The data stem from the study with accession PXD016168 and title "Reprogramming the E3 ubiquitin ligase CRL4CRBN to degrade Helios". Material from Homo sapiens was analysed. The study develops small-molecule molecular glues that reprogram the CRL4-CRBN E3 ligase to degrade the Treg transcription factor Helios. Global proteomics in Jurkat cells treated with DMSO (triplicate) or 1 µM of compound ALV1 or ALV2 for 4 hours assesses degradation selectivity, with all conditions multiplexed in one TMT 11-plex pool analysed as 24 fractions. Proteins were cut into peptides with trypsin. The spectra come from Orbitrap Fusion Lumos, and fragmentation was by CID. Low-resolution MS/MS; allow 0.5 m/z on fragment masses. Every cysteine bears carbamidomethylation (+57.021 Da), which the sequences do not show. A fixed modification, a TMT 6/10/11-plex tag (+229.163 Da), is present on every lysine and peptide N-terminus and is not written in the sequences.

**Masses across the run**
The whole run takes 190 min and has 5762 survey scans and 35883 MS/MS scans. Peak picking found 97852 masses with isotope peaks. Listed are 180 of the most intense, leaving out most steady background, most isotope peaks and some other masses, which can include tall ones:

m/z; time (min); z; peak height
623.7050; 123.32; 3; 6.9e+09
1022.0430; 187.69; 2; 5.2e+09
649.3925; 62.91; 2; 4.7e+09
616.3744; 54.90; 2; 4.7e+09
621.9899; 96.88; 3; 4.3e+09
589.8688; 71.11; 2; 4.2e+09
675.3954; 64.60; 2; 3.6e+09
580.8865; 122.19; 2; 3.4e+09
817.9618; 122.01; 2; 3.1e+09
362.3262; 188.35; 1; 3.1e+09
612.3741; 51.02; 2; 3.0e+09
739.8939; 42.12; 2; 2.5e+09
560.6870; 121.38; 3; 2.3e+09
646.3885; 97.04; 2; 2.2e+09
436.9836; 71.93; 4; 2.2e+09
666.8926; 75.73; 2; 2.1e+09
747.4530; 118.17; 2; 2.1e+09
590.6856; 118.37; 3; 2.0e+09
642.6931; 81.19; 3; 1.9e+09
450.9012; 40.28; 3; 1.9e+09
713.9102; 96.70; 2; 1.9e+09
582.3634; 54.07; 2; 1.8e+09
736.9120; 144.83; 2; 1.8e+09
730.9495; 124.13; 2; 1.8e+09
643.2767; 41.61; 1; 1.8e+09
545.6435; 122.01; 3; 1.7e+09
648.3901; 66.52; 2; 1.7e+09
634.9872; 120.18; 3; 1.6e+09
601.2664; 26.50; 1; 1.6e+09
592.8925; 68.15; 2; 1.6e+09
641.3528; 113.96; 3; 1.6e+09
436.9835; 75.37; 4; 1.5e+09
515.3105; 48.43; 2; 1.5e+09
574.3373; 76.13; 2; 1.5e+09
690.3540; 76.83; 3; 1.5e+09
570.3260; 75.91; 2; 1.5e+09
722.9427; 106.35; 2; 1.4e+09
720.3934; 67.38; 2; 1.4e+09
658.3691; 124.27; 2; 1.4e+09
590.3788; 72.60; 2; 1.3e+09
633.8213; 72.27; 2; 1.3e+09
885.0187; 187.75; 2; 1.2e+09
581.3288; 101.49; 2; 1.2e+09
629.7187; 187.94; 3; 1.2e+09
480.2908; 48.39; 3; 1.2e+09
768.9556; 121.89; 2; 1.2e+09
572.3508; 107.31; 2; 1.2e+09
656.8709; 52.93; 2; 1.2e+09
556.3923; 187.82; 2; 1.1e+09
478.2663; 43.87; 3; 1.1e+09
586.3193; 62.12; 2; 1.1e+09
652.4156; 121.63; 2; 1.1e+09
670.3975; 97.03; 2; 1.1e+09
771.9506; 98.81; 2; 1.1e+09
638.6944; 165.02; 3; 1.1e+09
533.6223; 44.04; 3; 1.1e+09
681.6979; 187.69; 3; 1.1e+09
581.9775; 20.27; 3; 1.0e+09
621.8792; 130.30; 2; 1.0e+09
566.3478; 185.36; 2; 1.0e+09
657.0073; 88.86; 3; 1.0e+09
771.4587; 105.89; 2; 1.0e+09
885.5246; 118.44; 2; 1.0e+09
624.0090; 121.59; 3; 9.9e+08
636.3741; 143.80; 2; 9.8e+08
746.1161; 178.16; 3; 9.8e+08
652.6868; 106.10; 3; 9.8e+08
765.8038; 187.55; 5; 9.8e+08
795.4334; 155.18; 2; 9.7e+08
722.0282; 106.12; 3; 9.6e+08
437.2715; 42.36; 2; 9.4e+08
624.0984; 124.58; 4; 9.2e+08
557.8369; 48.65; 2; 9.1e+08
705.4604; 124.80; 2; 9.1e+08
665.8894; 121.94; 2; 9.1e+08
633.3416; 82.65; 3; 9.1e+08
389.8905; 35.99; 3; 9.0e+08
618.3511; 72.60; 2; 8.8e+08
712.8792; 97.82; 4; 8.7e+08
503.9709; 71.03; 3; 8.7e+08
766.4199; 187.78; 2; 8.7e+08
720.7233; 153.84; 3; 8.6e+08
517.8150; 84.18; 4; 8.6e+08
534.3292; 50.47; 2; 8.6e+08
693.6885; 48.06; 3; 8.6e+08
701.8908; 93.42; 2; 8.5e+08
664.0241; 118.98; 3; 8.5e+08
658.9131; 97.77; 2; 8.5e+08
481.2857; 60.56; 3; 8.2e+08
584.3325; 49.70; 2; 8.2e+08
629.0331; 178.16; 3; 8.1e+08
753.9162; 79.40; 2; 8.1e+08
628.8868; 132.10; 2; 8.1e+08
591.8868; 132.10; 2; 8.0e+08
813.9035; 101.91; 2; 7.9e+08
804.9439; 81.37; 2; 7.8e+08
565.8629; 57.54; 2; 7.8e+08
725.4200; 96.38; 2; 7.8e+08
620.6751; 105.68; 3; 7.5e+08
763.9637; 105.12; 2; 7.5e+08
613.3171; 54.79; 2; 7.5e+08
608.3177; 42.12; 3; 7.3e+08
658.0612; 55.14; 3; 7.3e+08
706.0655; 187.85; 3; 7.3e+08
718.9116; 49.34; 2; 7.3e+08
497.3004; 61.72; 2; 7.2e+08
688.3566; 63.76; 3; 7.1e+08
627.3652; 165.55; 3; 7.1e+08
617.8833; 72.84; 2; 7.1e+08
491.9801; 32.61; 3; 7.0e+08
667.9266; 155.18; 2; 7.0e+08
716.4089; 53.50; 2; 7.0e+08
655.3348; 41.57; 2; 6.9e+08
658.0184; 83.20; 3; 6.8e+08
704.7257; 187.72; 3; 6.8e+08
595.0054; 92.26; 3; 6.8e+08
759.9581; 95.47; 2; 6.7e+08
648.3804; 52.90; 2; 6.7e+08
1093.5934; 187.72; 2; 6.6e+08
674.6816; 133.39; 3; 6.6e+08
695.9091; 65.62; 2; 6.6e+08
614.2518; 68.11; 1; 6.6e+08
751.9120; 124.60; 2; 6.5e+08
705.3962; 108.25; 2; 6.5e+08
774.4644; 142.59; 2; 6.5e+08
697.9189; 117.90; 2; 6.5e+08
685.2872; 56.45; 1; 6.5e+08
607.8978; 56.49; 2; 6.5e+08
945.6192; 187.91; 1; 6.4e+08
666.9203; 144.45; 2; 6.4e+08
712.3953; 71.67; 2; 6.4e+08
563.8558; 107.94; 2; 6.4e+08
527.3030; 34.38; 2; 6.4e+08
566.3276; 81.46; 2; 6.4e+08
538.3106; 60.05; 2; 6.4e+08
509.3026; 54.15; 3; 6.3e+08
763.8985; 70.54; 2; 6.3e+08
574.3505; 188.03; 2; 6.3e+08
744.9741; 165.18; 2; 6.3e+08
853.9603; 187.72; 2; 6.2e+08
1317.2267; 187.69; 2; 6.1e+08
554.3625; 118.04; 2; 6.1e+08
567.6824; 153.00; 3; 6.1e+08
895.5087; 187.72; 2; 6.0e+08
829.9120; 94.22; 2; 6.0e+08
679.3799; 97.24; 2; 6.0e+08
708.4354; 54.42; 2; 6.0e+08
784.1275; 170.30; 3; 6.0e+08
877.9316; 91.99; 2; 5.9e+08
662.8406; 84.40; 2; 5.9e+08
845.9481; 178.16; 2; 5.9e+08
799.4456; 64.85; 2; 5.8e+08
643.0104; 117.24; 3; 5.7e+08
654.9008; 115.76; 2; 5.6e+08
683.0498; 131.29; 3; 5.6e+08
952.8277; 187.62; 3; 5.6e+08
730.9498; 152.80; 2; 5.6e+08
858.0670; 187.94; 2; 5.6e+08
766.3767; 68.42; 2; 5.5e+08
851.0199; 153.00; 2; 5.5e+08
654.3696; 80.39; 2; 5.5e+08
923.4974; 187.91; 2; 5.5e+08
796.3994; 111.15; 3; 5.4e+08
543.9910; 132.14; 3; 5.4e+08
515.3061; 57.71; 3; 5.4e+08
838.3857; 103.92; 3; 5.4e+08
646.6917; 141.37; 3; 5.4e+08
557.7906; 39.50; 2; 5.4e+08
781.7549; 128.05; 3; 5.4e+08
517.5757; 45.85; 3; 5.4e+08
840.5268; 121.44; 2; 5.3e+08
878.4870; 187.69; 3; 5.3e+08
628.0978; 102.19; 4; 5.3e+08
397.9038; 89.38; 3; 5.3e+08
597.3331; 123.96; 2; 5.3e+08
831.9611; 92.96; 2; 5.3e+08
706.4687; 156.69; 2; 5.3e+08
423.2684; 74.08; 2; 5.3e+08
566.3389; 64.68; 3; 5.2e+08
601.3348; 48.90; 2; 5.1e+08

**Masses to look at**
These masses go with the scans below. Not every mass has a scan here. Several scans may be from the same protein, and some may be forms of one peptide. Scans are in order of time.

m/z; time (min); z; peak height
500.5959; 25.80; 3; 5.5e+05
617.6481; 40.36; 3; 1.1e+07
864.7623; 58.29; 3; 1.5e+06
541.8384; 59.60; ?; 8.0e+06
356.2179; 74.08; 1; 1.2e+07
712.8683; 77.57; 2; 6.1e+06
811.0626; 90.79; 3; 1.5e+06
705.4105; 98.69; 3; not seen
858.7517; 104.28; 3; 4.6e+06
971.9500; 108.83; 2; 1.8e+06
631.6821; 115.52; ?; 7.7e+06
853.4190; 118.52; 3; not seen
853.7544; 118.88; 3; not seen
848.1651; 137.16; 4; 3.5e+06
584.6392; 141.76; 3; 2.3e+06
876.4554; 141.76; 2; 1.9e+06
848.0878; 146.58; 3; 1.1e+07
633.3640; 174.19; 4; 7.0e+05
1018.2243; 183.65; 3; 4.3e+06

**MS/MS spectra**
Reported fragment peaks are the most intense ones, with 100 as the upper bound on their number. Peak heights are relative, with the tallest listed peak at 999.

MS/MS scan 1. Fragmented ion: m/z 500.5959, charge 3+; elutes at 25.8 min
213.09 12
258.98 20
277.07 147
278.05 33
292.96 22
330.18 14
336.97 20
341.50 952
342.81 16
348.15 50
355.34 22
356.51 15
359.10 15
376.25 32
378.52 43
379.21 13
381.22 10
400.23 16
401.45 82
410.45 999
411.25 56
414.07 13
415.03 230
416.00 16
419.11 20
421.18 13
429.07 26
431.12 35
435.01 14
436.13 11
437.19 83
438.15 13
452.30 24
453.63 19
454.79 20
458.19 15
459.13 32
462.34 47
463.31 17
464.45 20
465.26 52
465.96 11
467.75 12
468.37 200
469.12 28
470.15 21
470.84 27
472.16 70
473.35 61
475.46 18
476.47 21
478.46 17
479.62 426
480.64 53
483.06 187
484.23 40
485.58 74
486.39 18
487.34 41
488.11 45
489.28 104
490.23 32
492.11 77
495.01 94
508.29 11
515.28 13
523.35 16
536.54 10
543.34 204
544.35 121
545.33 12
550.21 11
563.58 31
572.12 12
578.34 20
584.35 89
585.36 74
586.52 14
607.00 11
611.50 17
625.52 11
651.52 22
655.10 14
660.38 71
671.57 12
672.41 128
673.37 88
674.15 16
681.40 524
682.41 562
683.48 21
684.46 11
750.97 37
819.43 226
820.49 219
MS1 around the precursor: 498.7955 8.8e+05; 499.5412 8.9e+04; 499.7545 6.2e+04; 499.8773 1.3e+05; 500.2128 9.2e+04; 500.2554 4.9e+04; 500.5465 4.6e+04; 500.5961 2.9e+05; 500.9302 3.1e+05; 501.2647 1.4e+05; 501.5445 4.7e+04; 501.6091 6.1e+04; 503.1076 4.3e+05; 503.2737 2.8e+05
Peak labels: 487.34 y4 | 584.35 y5 | 681.40 y6 | 341.50 y6^2+ | 415.03 y7^2+ | 479.62 y8^2+ | 543.34 b3 | 672.41 b4 | 819.43 b5 | 410.45 b5^2+ | 401.45 b5-18^2+ | 495.01 p-18^3+
Leading candidate: ELAEM[Oxidation]PPPQSR
Confidence: confident
From: Probable helicase with zinc finger domain (HELZ, P42694)

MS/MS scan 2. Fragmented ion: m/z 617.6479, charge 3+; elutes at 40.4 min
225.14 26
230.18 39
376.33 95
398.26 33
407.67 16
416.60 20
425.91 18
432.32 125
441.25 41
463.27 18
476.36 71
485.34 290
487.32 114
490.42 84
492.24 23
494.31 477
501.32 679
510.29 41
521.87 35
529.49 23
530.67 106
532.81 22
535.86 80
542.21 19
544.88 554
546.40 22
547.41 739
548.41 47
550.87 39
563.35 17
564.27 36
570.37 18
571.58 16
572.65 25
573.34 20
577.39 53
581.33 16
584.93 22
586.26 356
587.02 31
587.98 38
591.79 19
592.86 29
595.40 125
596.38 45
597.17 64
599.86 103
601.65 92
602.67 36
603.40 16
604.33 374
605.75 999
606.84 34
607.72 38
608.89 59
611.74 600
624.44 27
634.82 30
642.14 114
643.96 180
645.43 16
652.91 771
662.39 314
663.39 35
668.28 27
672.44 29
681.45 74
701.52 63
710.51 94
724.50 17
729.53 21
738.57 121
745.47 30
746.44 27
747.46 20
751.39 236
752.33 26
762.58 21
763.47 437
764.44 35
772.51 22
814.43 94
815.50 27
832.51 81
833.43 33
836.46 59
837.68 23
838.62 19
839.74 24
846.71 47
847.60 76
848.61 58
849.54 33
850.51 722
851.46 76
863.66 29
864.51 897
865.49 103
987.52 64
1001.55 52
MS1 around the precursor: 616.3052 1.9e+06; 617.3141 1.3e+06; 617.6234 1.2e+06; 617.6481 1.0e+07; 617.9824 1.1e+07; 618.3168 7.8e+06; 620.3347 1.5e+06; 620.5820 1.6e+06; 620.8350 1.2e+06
Peak labels: 376.33 y1 | 490.42 y2 | 547.41 y3 | 662.39 y4 | 763.47 y5 | 850.51 y6 | 987.52 y7 | 494.31 y7^2+ | 550.87 y8^2+ | 624.44 y9^2+ | 710.51 y11^2+ | 432.32 b2 | 604.33 b4 | 751.39 b5 | 864.51 b6 | 1001.55 b7 | 501.32 b7^2+ | 544.88 b8^2+ | 595.40 b9^2+ | 652.91 b10^2+ | 738.57 b12^2+ | 745.47 y5-18 | 832.51 y6-18 | 485.34 y7-18^2+ | 535.86 b8-18^2+ | 643.96 b10-18^2+ | 586.26 b4-18 or b9-18^2+ | 611.74 p-18^3+ | 548.41 y3 isotope | 663.39 y4 isotope | 752.33 b5 isotope | 764.44 y5 isotope | 851.46 y6 isotope | 865.49 b6 isotope
Leading candidate: SDGDFLHSTN[Deamidated]GNK
Confidence: confident
From: Ceramide transfer protein (CERT1, Q9Y5P4)

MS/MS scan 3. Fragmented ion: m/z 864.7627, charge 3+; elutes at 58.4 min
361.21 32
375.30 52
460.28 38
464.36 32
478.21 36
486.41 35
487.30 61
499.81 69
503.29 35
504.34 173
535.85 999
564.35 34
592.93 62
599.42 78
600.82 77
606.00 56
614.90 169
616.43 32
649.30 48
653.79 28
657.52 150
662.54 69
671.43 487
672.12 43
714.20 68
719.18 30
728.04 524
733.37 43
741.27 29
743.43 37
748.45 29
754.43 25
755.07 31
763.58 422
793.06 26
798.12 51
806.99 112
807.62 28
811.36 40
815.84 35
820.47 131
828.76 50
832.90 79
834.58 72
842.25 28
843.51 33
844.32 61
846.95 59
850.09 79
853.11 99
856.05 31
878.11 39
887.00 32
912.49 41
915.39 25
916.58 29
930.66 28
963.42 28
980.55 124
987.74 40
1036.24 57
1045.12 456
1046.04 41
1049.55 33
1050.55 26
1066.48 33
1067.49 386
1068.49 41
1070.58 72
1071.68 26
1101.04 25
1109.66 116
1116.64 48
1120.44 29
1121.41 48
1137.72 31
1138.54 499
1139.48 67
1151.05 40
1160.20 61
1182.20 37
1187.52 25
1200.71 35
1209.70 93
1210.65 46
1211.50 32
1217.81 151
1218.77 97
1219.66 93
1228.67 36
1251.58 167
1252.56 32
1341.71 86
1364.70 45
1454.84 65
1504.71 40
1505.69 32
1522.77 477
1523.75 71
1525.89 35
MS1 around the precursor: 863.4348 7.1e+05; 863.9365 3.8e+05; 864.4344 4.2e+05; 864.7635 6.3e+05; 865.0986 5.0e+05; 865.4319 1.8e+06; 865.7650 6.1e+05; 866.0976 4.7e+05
Peak labels: 375.30 y3 | 504.34 y4 | 820.47 y7 | 980.55 y8 | 1067.49 y9 | 1138.54 y10 | 1251.58 y11 | 1364.70 y12 | 1522.77 y14 | 1116.64 y20^2+ | 361.21 b1 | 460.28 b2 | 616.43 b3 | 1070.58 b7 | 535.85 b7^2+ | 1228.67 b9 | 614.90 b9^2+ | 1341.71 b10 | 671.43 b10^2+ | 1454.84 b11 | 728.04 b11^2+ | 1525.89 b12 | 763.58 b12^2+ | 806.99 b13^2+ | 887.00 b14^2+ | 930.66 b15^2+ | 1045.12 b17^2+ | 1160.20 b19^2+ | 1209.70 b20^2+ | 487.30 y4-17 | 963.42 y8-17 | 599.42 b3-17 | 1109.66 b8-18 or b18^2+ | 1068.49 y9 isotope | 1071.68 b7 isotope | 1139.48 y10 isotope | 1252.56 y11 isotope | 1523.75 y14 isotope
Leading candidate: MVRPNQDGTLIASCSNDQ[Deamidated]TVR
Confidence: probable
From: Platelet-activating factor acetylhydrolase IB subunit beta (PAFAH1B1, P43034)

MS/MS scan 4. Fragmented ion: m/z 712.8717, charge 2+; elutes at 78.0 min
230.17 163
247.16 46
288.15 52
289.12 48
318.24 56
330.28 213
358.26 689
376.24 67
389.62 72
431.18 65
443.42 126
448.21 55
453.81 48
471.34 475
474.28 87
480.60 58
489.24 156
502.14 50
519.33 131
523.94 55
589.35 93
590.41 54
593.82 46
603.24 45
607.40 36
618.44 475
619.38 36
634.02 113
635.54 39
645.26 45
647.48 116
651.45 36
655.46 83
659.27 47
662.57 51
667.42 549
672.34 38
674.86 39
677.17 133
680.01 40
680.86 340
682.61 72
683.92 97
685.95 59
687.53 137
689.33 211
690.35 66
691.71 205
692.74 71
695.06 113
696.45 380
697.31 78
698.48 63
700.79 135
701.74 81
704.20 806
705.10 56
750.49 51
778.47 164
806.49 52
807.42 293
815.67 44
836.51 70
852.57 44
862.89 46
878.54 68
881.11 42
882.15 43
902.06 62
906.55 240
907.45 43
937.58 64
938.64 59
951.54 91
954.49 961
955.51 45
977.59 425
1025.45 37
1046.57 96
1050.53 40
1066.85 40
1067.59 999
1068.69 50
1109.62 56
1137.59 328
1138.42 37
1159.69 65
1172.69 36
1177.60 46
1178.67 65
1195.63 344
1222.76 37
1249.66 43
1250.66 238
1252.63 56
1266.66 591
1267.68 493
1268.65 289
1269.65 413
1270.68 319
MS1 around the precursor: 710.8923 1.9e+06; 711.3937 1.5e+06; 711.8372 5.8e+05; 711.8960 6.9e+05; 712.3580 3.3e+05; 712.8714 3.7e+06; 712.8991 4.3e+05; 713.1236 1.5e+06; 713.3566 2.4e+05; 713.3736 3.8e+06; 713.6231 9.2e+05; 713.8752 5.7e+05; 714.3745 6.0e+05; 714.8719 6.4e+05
Peak labels: 448.21 y3 | 519.33 y4 | 647.48 y5 | 807.42 y6 | 954.49 y7 | 1067.59 y8 | 358.26 b1 | 471.34 b2 | 618.44 b3 | 778.47 b4 | 906.55 b5 | 977.59 b6 | 1137.59 b7 | 1250.66 b8 | 1050.53 y8-17 | 330.28 a1 | 443.42 a2 | 750.49 a4 | 878.54 a5 | 1109.62 a7 | 704.20 p-18^2+ | 619.38 b3 isotope | 907.45 b5 isotope | 955.51 y7 isotope | 1068.69 y8 isotope | 1138.42 b7 isotope
Leading candidate: QIFCQACLR
Confidence: confident
From: E3 ubiquitin-protein ligase UBR1 (UBR1, Q8IWV7)

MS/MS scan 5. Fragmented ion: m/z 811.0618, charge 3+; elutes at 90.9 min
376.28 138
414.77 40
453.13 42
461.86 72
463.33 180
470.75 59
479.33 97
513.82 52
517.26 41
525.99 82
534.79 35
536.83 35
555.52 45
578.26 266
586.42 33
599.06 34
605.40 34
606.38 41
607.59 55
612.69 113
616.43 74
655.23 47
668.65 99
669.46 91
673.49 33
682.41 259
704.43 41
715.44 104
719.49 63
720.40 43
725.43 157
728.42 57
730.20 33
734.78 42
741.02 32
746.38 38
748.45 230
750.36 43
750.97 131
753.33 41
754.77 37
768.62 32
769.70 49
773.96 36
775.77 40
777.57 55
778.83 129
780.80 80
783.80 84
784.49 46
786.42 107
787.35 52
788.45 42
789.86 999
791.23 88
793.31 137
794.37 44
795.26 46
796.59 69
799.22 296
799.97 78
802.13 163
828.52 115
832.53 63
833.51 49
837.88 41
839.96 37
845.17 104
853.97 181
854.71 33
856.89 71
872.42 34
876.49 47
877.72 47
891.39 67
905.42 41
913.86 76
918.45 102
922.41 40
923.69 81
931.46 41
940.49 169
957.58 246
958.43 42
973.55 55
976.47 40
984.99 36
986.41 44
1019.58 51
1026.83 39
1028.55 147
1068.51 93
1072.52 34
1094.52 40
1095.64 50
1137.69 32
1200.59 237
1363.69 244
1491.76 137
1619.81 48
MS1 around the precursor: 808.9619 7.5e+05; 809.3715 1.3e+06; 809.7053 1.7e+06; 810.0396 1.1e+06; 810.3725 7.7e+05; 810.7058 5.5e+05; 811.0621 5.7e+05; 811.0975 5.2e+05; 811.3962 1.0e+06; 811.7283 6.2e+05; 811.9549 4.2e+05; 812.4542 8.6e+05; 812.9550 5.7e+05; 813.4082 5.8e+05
Peak labels: 376.28 y1 | 463.33 y2 | 578.26 y3 | 725.43 y4 | 940.49 y6 | 1068.51 y7 | 534.79 y7^2+ | 616.43 y8^2+ | 923.69 y13^2+ | 586.42 b3 | 715.44 b4 | 828.52 b5 | 957.58 b6 | 479.33 b6^2+ | 1072.52 b7 | 1200.59 b8 | 1363.69 b9 | 682.41 b9^2+ | 1491.76 b10 | 746.38 b10^2+ | 1619.81 b11 | 853.97 b12^2+ | 984.99 b14^2+ | 1028.55 b15^2+ | 845.17 b12-18^2+ | 918.45 b13-18^2+ | 958.43 b6 isotope
Leading candidate: INEELES[Formyl]QYQQSM[Oxidation]DSK
Confidence: probable
From: Small acidic protein (SMAP, O00193)

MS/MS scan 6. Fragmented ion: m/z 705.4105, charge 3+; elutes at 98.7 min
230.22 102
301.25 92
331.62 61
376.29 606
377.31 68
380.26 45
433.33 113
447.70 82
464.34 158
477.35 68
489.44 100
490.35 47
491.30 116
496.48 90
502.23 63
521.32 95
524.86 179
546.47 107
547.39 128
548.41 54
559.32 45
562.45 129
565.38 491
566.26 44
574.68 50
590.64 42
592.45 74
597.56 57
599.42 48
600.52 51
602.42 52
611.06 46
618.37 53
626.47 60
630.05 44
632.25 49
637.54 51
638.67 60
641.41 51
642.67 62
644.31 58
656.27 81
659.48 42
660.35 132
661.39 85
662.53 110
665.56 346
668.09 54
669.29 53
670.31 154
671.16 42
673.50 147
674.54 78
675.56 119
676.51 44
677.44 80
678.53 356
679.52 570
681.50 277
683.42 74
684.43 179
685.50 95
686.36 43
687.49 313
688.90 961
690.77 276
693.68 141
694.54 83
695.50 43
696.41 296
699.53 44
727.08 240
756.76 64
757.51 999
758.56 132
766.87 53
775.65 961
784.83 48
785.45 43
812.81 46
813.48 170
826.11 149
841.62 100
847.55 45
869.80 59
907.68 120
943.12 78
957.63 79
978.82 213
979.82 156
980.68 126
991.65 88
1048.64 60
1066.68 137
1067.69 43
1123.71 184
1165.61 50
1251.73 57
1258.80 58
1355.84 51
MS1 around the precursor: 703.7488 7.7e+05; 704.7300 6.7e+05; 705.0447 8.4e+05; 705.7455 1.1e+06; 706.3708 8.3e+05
Peak labels: 376.29 y1 | 433.33 y2 | 546.47 y3 | 660.35 y4 | 757.51 y5 | 991.65 y7 | 496.48 y7^2+ | 1258.80 y10 | 630.05 y10^2+ | 1355.84 y11 | 678.53 y11^2+ | 727.08 y12^2+ | 775.65 y13^2+ | 826.11 y14^2+ | 907.68 y15^2+ | 301.25 b1 | 464.34 b2 | 565.38 b3 | 662.53 b4 | 1066.68 b8 | 1123.71 b9 | 562.45 b9^2+ | 611.06 b10^2+ | 679.52 b11^2+ | 841.62 b14^2+ | 547.39 b3-18 | 524.86 y8^2+ or b8-18^2+ | 377.31 y1 isotope | 548.41 b3-18 isotope | 566.26 b3 isotope | 758.56 y5 isotope | 1067.69 b8 isotope
Leading candidate: AYTPPPPLGPHPNLGK
Confidence: confident
From: Probable helicase with zinc finger domain (HELZ, P42694)

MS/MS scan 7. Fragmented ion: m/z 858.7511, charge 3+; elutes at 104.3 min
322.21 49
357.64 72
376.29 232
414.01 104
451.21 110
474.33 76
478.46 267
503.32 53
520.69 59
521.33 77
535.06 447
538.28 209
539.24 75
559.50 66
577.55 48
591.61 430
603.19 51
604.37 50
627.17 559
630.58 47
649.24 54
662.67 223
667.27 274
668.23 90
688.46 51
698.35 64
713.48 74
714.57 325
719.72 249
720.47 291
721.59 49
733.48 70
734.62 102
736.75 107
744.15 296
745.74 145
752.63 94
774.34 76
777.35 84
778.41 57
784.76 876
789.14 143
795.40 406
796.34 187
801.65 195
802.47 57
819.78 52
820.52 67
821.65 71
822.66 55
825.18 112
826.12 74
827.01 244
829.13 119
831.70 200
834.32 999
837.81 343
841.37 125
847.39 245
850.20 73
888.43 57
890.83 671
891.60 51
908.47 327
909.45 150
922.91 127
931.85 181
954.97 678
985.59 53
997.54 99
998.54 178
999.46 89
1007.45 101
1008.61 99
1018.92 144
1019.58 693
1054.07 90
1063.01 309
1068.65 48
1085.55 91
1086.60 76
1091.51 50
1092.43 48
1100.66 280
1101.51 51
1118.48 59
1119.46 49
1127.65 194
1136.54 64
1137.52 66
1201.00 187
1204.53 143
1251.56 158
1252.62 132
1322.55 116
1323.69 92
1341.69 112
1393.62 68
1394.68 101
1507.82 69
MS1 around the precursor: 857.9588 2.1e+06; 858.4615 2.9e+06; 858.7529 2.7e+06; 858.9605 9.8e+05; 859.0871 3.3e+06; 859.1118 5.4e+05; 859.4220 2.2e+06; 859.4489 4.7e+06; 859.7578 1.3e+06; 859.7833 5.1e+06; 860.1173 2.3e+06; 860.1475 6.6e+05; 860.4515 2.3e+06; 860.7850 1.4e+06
Peak labels: 322.21 y2 | 451.21 y3 | 538.28 y4 | 667.27 y5 | 795.40 y6 | 908.47 y7 | 1136.54 y9 | 1251.56 y10 | 1322.55 y11 | 1393.62 y12 | 698.35 b4 | 414.01 b5^2+ | 478.46 b6^2+ | 1068.65 b7 | 535.06 b7^2+ | 591.61 b8^2+ | 627.17 b9^2+ | 662.67 b10^2+ | 784.76 b12^2+ | 834.32 b13^2+ | 890.83 b14^2+ | 954.97 b15^2+ | 1018.92 b16^2+ | 1063.01 b17^2+ | 1201.00 b19^2+ | 521.33 y4-17 | 649.24 y5-18 | 777.35 y6-18 | 688.46 y12-18^2+ | 998.54 y17-18^2+ | 825.18 b13-18^2+ | 1007.45 y8 or y17^2+ | 539.24 y4 isotope | 668.23 y5 isotope | 796.34 y6 isotope | 909.45 y7 isotope
Leading candidate: SM[Oxidation]PHQEILAADEVLQESEM[Oxidation]R
Confidence: confident
From: Zinc finger protein 148 (ZNF148, Q9UQR1)

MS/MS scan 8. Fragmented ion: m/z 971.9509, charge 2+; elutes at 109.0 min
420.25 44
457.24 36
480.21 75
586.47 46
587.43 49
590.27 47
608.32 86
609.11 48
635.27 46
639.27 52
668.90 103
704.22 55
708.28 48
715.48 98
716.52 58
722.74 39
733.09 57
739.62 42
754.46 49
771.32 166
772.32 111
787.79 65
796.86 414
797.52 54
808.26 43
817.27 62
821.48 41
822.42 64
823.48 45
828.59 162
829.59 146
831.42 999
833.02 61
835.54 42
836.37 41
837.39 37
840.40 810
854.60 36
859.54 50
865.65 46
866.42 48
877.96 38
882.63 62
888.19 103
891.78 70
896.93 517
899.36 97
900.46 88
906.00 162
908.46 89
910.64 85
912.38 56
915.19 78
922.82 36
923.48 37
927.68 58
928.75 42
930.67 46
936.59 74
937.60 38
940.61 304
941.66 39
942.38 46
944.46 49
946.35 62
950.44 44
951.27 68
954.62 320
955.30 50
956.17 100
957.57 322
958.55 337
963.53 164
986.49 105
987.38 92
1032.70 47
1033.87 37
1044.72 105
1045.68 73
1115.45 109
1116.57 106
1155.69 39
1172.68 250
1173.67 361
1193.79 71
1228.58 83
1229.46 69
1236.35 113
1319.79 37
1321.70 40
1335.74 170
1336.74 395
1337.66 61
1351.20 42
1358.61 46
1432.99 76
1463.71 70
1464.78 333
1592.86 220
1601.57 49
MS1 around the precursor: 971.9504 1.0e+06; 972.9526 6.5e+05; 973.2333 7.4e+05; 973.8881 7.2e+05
Against scan 5, this peptide measures about 488.28 Da lighter. Recurring here: that scan's b3, b4, b5 and b6.
Peak labels: 480.21 y4 | 608.32 y5 | 771.32 y6 | 899.36 y7 | 986.49 y8 | 1115.45 y9 | 1228.58 y10 | 586.47 b3 | 715.48 b4 | 828.59 b5 | 957.57 b6 | 1044.72 b7 | 1172.68 b8 | 1335.74 b9 | 1463.71 b10 | 590.27 y5-18 | 940.61 b6-17 | 1155.69 b8-17 | 716.52 b4 isotope | 941.66 b6-17 isotope | 1045.68 b7 isotope | 1229.46 y10 isotope
Leading candidate: INEELESQYQQSMD
Confidence: confident
From: Small acidic protein (SMAP, O00193)

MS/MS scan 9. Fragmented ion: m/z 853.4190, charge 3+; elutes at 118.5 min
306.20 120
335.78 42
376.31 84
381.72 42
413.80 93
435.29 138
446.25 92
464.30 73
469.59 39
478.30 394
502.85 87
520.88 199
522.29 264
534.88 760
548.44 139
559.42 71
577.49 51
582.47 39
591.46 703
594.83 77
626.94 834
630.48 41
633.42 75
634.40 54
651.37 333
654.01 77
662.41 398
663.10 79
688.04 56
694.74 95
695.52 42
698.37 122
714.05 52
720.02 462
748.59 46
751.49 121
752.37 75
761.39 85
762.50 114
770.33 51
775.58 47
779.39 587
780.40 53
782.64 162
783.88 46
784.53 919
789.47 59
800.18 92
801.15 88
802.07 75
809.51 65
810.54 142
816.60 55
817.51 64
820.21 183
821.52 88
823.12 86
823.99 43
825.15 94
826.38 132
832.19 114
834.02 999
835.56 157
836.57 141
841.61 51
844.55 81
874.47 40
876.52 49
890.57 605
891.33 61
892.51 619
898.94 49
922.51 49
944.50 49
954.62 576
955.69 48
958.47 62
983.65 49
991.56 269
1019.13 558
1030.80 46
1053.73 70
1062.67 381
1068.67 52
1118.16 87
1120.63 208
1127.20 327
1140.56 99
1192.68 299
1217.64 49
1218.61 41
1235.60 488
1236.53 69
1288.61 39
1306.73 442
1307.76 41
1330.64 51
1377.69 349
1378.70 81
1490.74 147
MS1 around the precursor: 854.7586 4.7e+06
Against scan 7, the neutral mass is about 16.00 Da lighter. Shared peaks include scan 7's b9^2+, b10^2+, b12^2+, b13^2+, b14^2+, b15^2+, b16^2+ and b17^2+. Shifted by that mass, divided by the ion's charge: scan 7's b19^2+ to 1192.68, y2 to 306.20, y3 to 435.29, y4 to 522.29, y5 to 651.37.
Peak labels: 306.20 y2 | 435.29 y3 | 522.29 y4 | 651.37 y5 | 779.39 y6 | 892.51 y7 | 991.56 y8 | 1120.63 y9 | 1235.60 y10 | 1306.73 y11 | 1377.69 y12 | 1490.74 y13 | 464.30 b2 | 698.37 b4 | 826.38 b5 | 413.80 b5^2+ | 478.30 b6^2+ | 1068.67 b7 | 534.88 b7^2+ | 591.46 b8^2+ | 626.94 b9^2+ | 662.41 b10^2+ | 720.02 b11^2+ | 784.53 b12^2+ | 834.02 b13^2+ | 890.57 b14^2+ | 954.62 b15^2+ | 1019.13 b16^2+ | 1062.67 b17^2+ | 1127.20 b18^2+ | 1192.68 b19^2+ | 633.42 y5-18 | 761.39 y6-18 | 874.47 y7-18 | 1217.64 y10-18 | 1288.61 y11-18 | 446.25 b2-18 | 809.51 b5-17 | 825.15 b13-18^2+ | 1118.16 b18-18^2+ | 780.40 y6 isotope | 1236.53 y10 isotope | 1307.76 y11 isotope | 1378.70 y12 isotope
Leading candidate: SM[Oxidation]PHQEILAADEVLQESEMR
Confidence: confident
From: Zinc finger protein 148 (ZNF148, Q9UQR1)

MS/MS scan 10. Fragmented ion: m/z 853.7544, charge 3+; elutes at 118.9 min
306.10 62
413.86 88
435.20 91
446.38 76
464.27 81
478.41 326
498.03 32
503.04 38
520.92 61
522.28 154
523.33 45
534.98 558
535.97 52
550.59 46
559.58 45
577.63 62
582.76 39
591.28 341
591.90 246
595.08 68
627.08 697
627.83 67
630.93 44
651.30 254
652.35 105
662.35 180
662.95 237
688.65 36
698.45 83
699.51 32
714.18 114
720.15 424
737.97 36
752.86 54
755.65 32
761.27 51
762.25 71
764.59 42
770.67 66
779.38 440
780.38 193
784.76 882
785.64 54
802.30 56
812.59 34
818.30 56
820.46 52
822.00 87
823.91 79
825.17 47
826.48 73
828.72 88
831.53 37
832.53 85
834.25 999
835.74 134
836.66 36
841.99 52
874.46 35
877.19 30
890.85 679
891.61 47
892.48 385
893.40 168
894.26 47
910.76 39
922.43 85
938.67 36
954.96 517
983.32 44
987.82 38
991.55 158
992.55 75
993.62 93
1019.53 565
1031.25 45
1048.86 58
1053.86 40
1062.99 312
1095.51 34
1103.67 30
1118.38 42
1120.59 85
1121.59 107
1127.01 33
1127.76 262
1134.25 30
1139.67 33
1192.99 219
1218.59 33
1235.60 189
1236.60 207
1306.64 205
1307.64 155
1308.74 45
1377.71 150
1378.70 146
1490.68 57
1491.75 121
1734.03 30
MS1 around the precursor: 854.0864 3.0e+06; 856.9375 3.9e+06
Peak labels: 306.10 y2 | 435.20 y3 | 522.28 y4 | 651.30 y5 | 779.38 y6 | 892.48 y7 | 991.55 y8 | 1120.59 y9 | 1235.60 y10 | 1306.64 y11 | 1377.71 y12 | 1490.68 y13 | 1121.59 y19^2+ | 464.27 b2 | 698.45 b4 | 826.48 b5 | 413.86 b5^2+ | 478.41 b6^2+ | 534.98 b7^2+ | 591.28 b8^2+ | 627.08 b9^2+ | 662.35 b10^2+ | 720.15 b11^2+ | 784.76 b12^2+ | 834.25 b13^2+ | 890.85 b14^2+ | 954.96 b15^2+ | 1062.99 b17^2+ | 1127.01 b18^2+ | 1192.99 b19^2+ | 761.27 y6-18 | 874.46 y7-18 | 1218.59 y10-17 | 922.43 y16-17^2+ or y16-18^2+ | 523.33 y4 isotope | 652.35 y5 isotope | 699.51 b4 isotope | 780.38 y6 isotope | 893.40 y7 isotope | 992.55 y8 isotope | 1307.64 y11 isotope | 1378.70 y12 isotope
Leading candidate: SM[Oxidation]PHQEILAADEVLQESEMR at M+1
Confidence: likely
Competing matches: SM[Oxidation]PHQ[Deamidated]EILAADEVLQESEMR - unlikely
From: Zinc finger protein 148 (ZNF148, Q9UQR1)

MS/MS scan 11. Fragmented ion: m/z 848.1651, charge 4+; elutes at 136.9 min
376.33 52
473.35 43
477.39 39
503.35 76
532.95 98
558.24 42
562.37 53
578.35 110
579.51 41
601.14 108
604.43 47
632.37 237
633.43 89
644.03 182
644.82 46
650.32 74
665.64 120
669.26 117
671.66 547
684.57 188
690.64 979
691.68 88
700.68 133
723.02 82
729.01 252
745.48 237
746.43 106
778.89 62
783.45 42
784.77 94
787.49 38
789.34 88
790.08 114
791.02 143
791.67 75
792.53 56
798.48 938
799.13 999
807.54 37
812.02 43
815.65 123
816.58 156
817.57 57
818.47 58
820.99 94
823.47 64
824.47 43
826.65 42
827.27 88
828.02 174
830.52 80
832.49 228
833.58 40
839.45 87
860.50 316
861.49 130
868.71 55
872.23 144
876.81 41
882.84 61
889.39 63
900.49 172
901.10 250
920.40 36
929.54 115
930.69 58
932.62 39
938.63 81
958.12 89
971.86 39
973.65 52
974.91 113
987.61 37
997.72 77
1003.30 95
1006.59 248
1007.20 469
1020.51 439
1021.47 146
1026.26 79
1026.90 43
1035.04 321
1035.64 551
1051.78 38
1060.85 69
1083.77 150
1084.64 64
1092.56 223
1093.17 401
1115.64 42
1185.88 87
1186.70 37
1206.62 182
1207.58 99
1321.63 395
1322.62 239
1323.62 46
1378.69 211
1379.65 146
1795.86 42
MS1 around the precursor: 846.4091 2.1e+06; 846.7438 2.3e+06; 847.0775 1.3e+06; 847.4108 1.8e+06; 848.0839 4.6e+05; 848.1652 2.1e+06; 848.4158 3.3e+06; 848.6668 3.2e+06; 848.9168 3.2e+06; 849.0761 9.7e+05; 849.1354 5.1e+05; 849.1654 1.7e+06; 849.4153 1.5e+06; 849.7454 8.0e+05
Peak labels: 376.33 y1 | 477.39 y2 | 578.35 y3 | 929.54 y6 | 562.37 y8^2+ | 644.03 y9^2+ | 700.68 y10^2+ | 798.48 y12^2+ | 532.95 y12^3+ | 872.23 y13^2+ | 958.12 y15^2+ | 1006.59 y16^2+ | 671.66 y16^3+ | 1035.04 y17^2+ | 690.64 y17^3+ | 1092.56 y18^2+ | 729.01 y18^3+ | 1185.88 y19^2+ | 791.02 y19^3+ | 503.35 b2 | 632.37 b3 | 745.48 b4 | 860.50 b5 | 1020.51 b6 | 1206.62 b7 | 1321.63 b8 | 1378.69 b9 | 997.72 y16-18^2+ | 1026.26 y17-18^2+ | 1083.77 y18-18^2+ | 815.65 b12-18^2+ | 604.43 a3 | 832.49 a5 | 900.49 y14^2+ or b21^3+ | 579.51 y3 isotope | 633.43 b3 isotope | 746.43 b4 isotope | 861.49 b5 isotope | 930.69 y6 isotope | 1021.47 b6 isotope | 1207.58 b7 isotope | 1322.62 b8 isotope
Leading candidate: CIELDCWDGPDGM[Oxidation]PVIYHGHTLTTK
Confidence: confident
From: 1-phosphatidylinositol 4,5-bisphosphate phosphodiesterase gamma-1 (PLCG1, P19174)

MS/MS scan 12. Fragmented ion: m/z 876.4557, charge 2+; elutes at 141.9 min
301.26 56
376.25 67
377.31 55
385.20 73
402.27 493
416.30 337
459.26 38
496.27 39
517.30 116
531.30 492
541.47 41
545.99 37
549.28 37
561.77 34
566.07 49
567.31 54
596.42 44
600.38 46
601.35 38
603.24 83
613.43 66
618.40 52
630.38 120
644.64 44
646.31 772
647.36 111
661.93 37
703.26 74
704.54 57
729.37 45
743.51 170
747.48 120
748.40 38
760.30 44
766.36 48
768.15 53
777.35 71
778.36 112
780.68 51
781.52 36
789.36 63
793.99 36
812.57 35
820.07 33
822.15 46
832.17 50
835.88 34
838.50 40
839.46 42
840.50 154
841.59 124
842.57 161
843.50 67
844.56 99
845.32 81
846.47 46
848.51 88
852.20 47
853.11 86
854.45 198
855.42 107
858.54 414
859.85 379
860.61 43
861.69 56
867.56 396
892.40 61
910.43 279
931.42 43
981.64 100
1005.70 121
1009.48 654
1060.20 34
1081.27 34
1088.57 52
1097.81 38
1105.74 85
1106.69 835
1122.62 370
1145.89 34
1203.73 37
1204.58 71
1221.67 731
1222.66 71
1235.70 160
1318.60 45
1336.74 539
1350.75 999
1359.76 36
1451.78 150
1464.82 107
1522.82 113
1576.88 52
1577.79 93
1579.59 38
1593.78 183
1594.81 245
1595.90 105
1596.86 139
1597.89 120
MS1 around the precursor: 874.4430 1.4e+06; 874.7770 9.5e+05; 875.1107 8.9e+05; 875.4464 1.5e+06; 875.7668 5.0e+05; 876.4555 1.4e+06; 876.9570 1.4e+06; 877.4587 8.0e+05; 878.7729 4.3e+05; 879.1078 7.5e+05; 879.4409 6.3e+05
Peak labels: 402.27 y3 | 517.30 y4 | 630.38 y5 | 743.51 y6 | 842.57 y7 | 1005.70 y8 | 1106.69 y9 | 1221.67 y10 | 1336.74 y11 | 1451.78 y12 | 301.26 b1 | 416.30 b2 | 531.30 b3 | 646.31 b4 | 747.48 b5 | 910.43 b6 | 1009.48 b7 | 1122.62 b8 | 1235.70 b9 | 1350.75 b10 | 1464.82 b11 | 1577.79 b12 | 385.20 y3-17 | 613.43 y5-17 | 1088.57 y9-18 | 1203.73 y10-18 | 729.37 b5-18 | 892.40 b6-18 | 618.40 a4 | 867.56 p-18^2+ | 647.36 b4 isotope | 748.40 b5 isotope | 843.50 y7 isotope | 1222.66 y10 isotope
Leading candidate: ADDDTYVILDNLR
Confidence: confident
From: Glycoprotein-N-acetylgalactosamine 3-beta-galactosyltransferase 1 (C1GALT1, Q9NS00)

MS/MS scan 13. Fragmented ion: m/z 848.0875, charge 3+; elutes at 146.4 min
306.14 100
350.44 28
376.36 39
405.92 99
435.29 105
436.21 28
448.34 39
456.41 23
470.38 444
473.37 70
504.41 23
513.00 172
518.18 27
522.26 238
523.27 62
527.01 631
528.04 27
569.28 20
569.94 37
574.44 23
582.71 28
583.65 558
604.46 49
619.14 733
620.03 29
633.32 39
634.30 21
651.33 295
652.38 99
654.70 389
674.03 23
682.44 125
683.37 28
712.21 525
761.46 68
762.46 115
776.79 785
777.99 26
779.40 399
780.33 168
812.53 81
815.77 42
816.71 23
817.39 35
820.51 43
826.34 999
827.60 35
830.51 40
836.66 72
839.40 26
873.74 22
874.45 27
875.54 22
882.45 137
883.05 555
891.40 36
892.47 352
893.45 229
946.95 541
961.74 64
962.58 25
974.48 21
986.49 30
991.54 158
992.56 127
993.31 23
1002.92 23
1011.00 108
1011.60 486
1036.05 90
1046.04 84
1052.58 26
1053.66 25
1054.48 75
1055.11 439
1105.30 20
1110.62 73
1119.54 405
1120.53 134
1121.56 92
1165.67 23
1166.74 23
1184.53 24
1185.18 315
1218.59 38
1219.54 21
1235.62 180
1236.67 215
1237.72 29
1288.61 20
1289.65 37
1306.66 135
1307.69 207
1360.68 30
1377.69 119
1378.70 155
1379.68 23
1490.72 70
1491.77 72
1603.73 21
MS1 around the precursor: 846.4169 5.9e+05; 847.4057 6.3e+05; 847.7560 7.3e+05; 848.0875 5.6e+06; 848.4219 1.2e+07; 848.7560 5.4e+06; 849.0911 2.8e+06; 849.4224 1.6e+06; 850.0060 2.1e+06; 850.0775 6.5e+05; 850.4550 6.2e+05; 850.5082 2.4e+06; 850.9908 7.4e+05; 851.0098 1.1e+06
Relative to scan 9, the neutral mass is about 15.99 Da lighter. The peaks in common include scan 9's y6, y7, y8, y9, y10, y11, y12 and y13. Shifted by that mass, divided by the ion's charge: scan 9's b2 to 448.34, b4 to 682.44, b5^2+ to 405.92, b6^2+ to 470.38, b7 to 1052.58.
Peak labels: 306.14 y2 | 435.29 y3 | 522.26 y4 | 651.33 y5 | 779.40 y6 | 892.47 y7 | 991.54 y8 | 1120.53 y9 | 1235.62 y10 | 1306.66 y11 | 1377.69 y12 | 1490.72 y13 | 448.34 b2 | 682.44 b4 | 405.92 b5^2+ | 470.38 b6^2+ | 1052.58 b7 | 527.01 b7^2+ | 1165.67 b8 | 583.65 b8^2+ | 1236.67 b9 | 619.14 b9^2+ | 1307.69 b10 | 654.70 b10^2+ | 712.21 b11^2+ | 776.79 b12^2+ | 826.34 b13^2+ | 882.45 b14^2+ | 946.95 b15^2+ | 1011.00 b16^2+ | 1054.48 b17^2+ | 1119.54 b18^2+ | 1184.53 b19^2+ | 633.32 y5-18 | 761.46 y6-18 | 874.45 y7-18 | 974.48 y8-17 | 1288.61 y11-18 | 1360.68 y12-17 | 436.21 y3 isotope | 523.27 y4 isotope | 652.38 y5 isotope | 683.37 b4 isotope | 780.33 y6 isotope | 893.45 y7 isotope | 992.56 y8 isotope | 1121.56 y9 isotope | 1237.72 b9 isotope | 1491.77 y13 isotope
Leading candidate: SMPHQEILAADEVLQESEMR
Confidence: confident
From: Zinc finger protein 148 (ZNF148, Q9UQR1)

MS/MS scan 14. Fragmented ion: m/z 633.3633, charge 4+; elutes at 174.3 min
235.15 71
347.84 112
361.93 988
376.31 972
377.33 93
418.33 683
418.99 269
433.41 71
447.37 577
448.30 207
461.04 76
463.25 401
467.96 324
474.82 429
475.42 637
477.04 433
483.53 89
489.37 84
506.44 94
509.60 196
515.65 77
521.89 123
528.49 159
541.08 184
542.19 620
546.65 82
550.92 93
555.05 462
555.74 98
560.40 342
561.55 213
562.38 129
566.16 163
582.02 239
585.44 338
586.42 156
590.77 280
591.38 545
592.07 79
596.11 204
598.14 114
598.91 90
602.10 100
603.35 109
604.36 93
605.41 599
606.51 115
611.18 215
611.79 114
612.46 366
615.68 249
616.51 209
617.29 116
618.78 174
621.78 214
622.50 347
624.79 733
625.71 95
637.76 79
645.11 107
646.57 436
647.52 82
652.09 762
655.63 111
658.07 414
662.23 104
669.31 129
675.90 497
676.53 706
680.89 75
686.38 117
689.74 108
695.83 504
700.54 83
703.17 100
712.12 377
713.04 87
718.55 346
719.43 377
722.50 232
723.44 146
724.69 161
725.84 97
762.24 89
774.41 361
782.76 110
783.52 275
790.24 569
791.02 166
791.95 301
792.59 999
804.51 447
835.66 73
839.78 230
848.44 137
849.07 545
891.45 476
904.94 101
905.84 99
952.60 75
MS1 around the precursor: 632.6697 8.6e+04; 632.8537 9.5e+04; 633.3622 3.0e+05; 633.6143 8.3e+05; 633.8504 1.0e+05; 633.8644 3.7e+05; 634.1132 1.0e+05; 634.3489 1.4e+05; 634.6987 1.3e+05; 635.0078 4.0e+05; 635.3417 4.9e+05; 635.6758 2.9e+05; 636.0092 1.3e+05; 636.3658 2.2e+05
Peak labels: 376.31 y1 | 447.37 y2 | 560.40 y3 | 718.55 y5 | 952.60 y7 | 590.77 y9^2+ | 655.63 y10^2+ | 712.12 y11^2+ | 791.95 y12^2+ | 848.44 y13^2+ | 904.94 y14^2+ | 585.44 b3 | 722.50 b4 | 361.93 b4^2+ | 835.66 b5 | 418.33 b5^2+ | 555.05 b7^2+ | 675.90 b9^2+ | 724.69 b10^2+ | 790.24 b11^2+ | 377.33 y1 isotope | 448.30 y2 isotope | 586.42 b3 isotope
Leading candidate: EIIHLLCIEPMPHSAIAK
Confidence: confident
From: E3 ubiquitin-protein ligase UBR1 (UBR1, Q8IWV7)

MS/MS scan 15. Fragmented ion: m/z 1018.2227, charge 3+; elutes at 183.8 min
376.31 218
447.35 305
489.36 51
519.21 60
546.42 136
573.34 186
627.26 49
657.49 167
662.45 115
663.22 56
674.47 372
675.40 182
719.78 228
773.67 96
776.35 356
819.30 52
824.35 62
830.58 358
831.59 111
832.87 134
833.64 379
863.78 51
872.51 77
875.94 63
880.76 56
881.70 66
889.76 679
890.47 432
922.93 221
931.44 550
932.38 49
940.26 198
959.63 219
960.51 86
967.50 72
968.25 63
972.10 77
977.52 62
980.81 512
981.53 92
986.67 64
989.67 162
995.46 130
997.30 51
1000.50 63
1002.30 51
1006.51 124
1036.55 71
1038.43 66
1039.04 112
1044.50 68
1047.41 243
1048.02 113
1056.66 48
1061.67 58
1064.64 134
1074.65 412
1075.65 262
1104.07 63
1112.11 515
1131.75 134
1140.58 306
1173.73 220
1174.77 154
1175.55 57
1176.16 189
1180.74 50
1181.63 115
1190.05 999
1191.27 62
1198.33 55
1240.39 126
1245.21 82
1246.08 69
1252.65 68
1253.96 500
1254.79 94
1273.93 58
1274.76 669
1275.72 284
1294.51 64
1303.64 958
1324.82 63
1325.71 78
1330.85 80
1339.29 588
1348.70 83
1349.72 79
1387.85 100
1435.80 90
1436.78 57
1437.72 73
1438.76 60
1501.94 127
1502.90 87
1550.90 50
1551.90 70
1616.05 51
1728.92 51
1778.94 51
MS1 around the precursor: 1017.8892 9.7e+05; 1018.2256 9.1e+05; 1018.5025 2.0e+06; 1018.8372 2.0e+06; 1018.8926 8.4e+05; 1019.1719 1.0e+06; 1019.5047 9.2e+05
Peak labels: 376.31 y1 | 447.35 y2 | 546.42 y3 | 674.47 y4 | 773.67 y5 | 830.58 y6 | 959.63 y7 | 1074.65 y8 | 1173.73 y9 | 1274.76 y10 | 1387.85 y11 | 1501.94 y12 | 1036.55 b6 | 1252.65 b8 | 662.45 b9^2+ | 719.78 b10^2+ | 1551.90 b11 | 776.35 b11^2+ | 833.64 b12^2+ | 1778.94 b13 | 889.76 b13^2+ | 1047.41 b16^2+ | 1112.11 b17^2+ | 1140.58 b18^2+ | 1190.05 b19^2+ | 1303.64 b21^2+ | 1339.29 b22^2+ | 931.44 b14-18^2+ | 1131.75 b18-18^2+ | 1245.21 b20-18^2+ | 657.49 b3 or y4-17 | 1253.96 b20^2+ or y21-18^2+ | 675.40 y4 isotope | 831.59 y6 isotope | 960.51 y7 isotope | 1075.65 y8 isotope | 1174.77 y9 isotope | 1275.72 y10 isotope | 1502.90 y12 isotope
Leading candidate: WIQEHLTDAN[Deamidated]LNLTVDEGVQVAK
Confidence: likely
Competing matches: WIQEHLTDANLN[Deamidated]LTVDEGVQVAK - unlikely; WIQ[Deamidated]EHLTDANLNLTVDEGVQVAK - unlikely
From: General transcription and DNA repair factor IIH helicase subunit XPD (ERCC2, P18074)

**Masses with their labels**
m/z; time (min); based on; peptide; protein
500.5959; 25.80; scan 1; ELAEM[Oxidation]PPPQSR; HELZ
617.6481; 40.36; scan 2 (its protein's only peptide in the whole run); SDGDFLHSTN[Deamidated]GNK; CERT1 (rests on one peptide)
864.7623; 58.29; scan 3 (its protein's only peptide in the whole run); MVRPNQDGTLIASCSNDQ[Deamidated]TVR; PAFAH1B1 (rests on one peptide)
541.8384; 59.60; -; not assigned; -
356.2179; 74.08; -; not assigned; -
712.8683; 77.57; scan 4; QIFCQACLR; UBR1
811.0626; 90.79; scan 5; INEELES[Formyl]QYQQSM[Oxidation]DSK; SMAP
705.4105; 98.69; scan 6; AYTPPPPLGPHPNLGK; HELZ
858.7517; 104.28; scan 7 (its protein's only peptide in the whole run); SM[Oxidation]PHQEILAADEVLQESEM[Oxidation]R; ZNF148 (rests on one peptide)
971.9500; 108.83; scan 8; INEELESQYQQSMD; SMAP
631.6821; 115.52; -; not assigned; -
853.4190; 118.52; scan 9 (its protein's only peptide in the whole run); SM[Oxidation]PHQEILAADEVLQESEMR; ZNF148 (rests on one peptide)
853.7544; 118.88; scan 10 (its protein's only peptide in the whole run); SM[Oxidation]PHQEILAADEVLQESEMR at M+1 (uncertain); ZNF148 (rests on one peptide)
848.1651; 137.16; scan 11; CIELDCWDGPDGM[Oxidation]PVIYHGHTLTTK; PLCG1
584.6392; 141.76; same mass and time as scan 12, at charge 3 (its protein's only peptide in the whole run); ADDDTYVILDNLR; C1GALT1 (rests on one peptide)
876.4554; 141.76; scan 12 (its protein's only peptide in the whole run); ADDDTYVILDNLR; C1GALT1 (rests on one peptide)
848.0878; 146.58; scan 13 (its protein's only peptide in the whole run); SMPHQEILAADEVLQESEMR; ZNF148 (rests on one peptide)
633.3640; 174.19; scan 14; EIIHLLCIEPMPHSAIAK; UBR1
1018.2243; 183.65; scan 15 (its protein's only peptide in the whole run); WIQEHLTDAN[Deamidated]LNLTVDEGVQVAK (uncertain); ERCC2 (rests on one peptide)

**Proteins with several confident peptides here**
- Scans 1 and 6: 2 peptides of Probable helicase with zinc finger domain (HELZ, P42694). These scans cover residues 1161-1176 and 1593-1603 of its 1942 residues.
- Scans 4 and 14: 2 peptides of E3 ubiquitin-protein ligase UBR1 (UBR1, Q8IWV7). These scans cover residues 333-341 and 771-788 of its 1749 residues.
- Scans 5 and 8: 2 peptides of Small acidic protein (SMAP, O00193). These scans cover residues 76-91 of its 183 residues.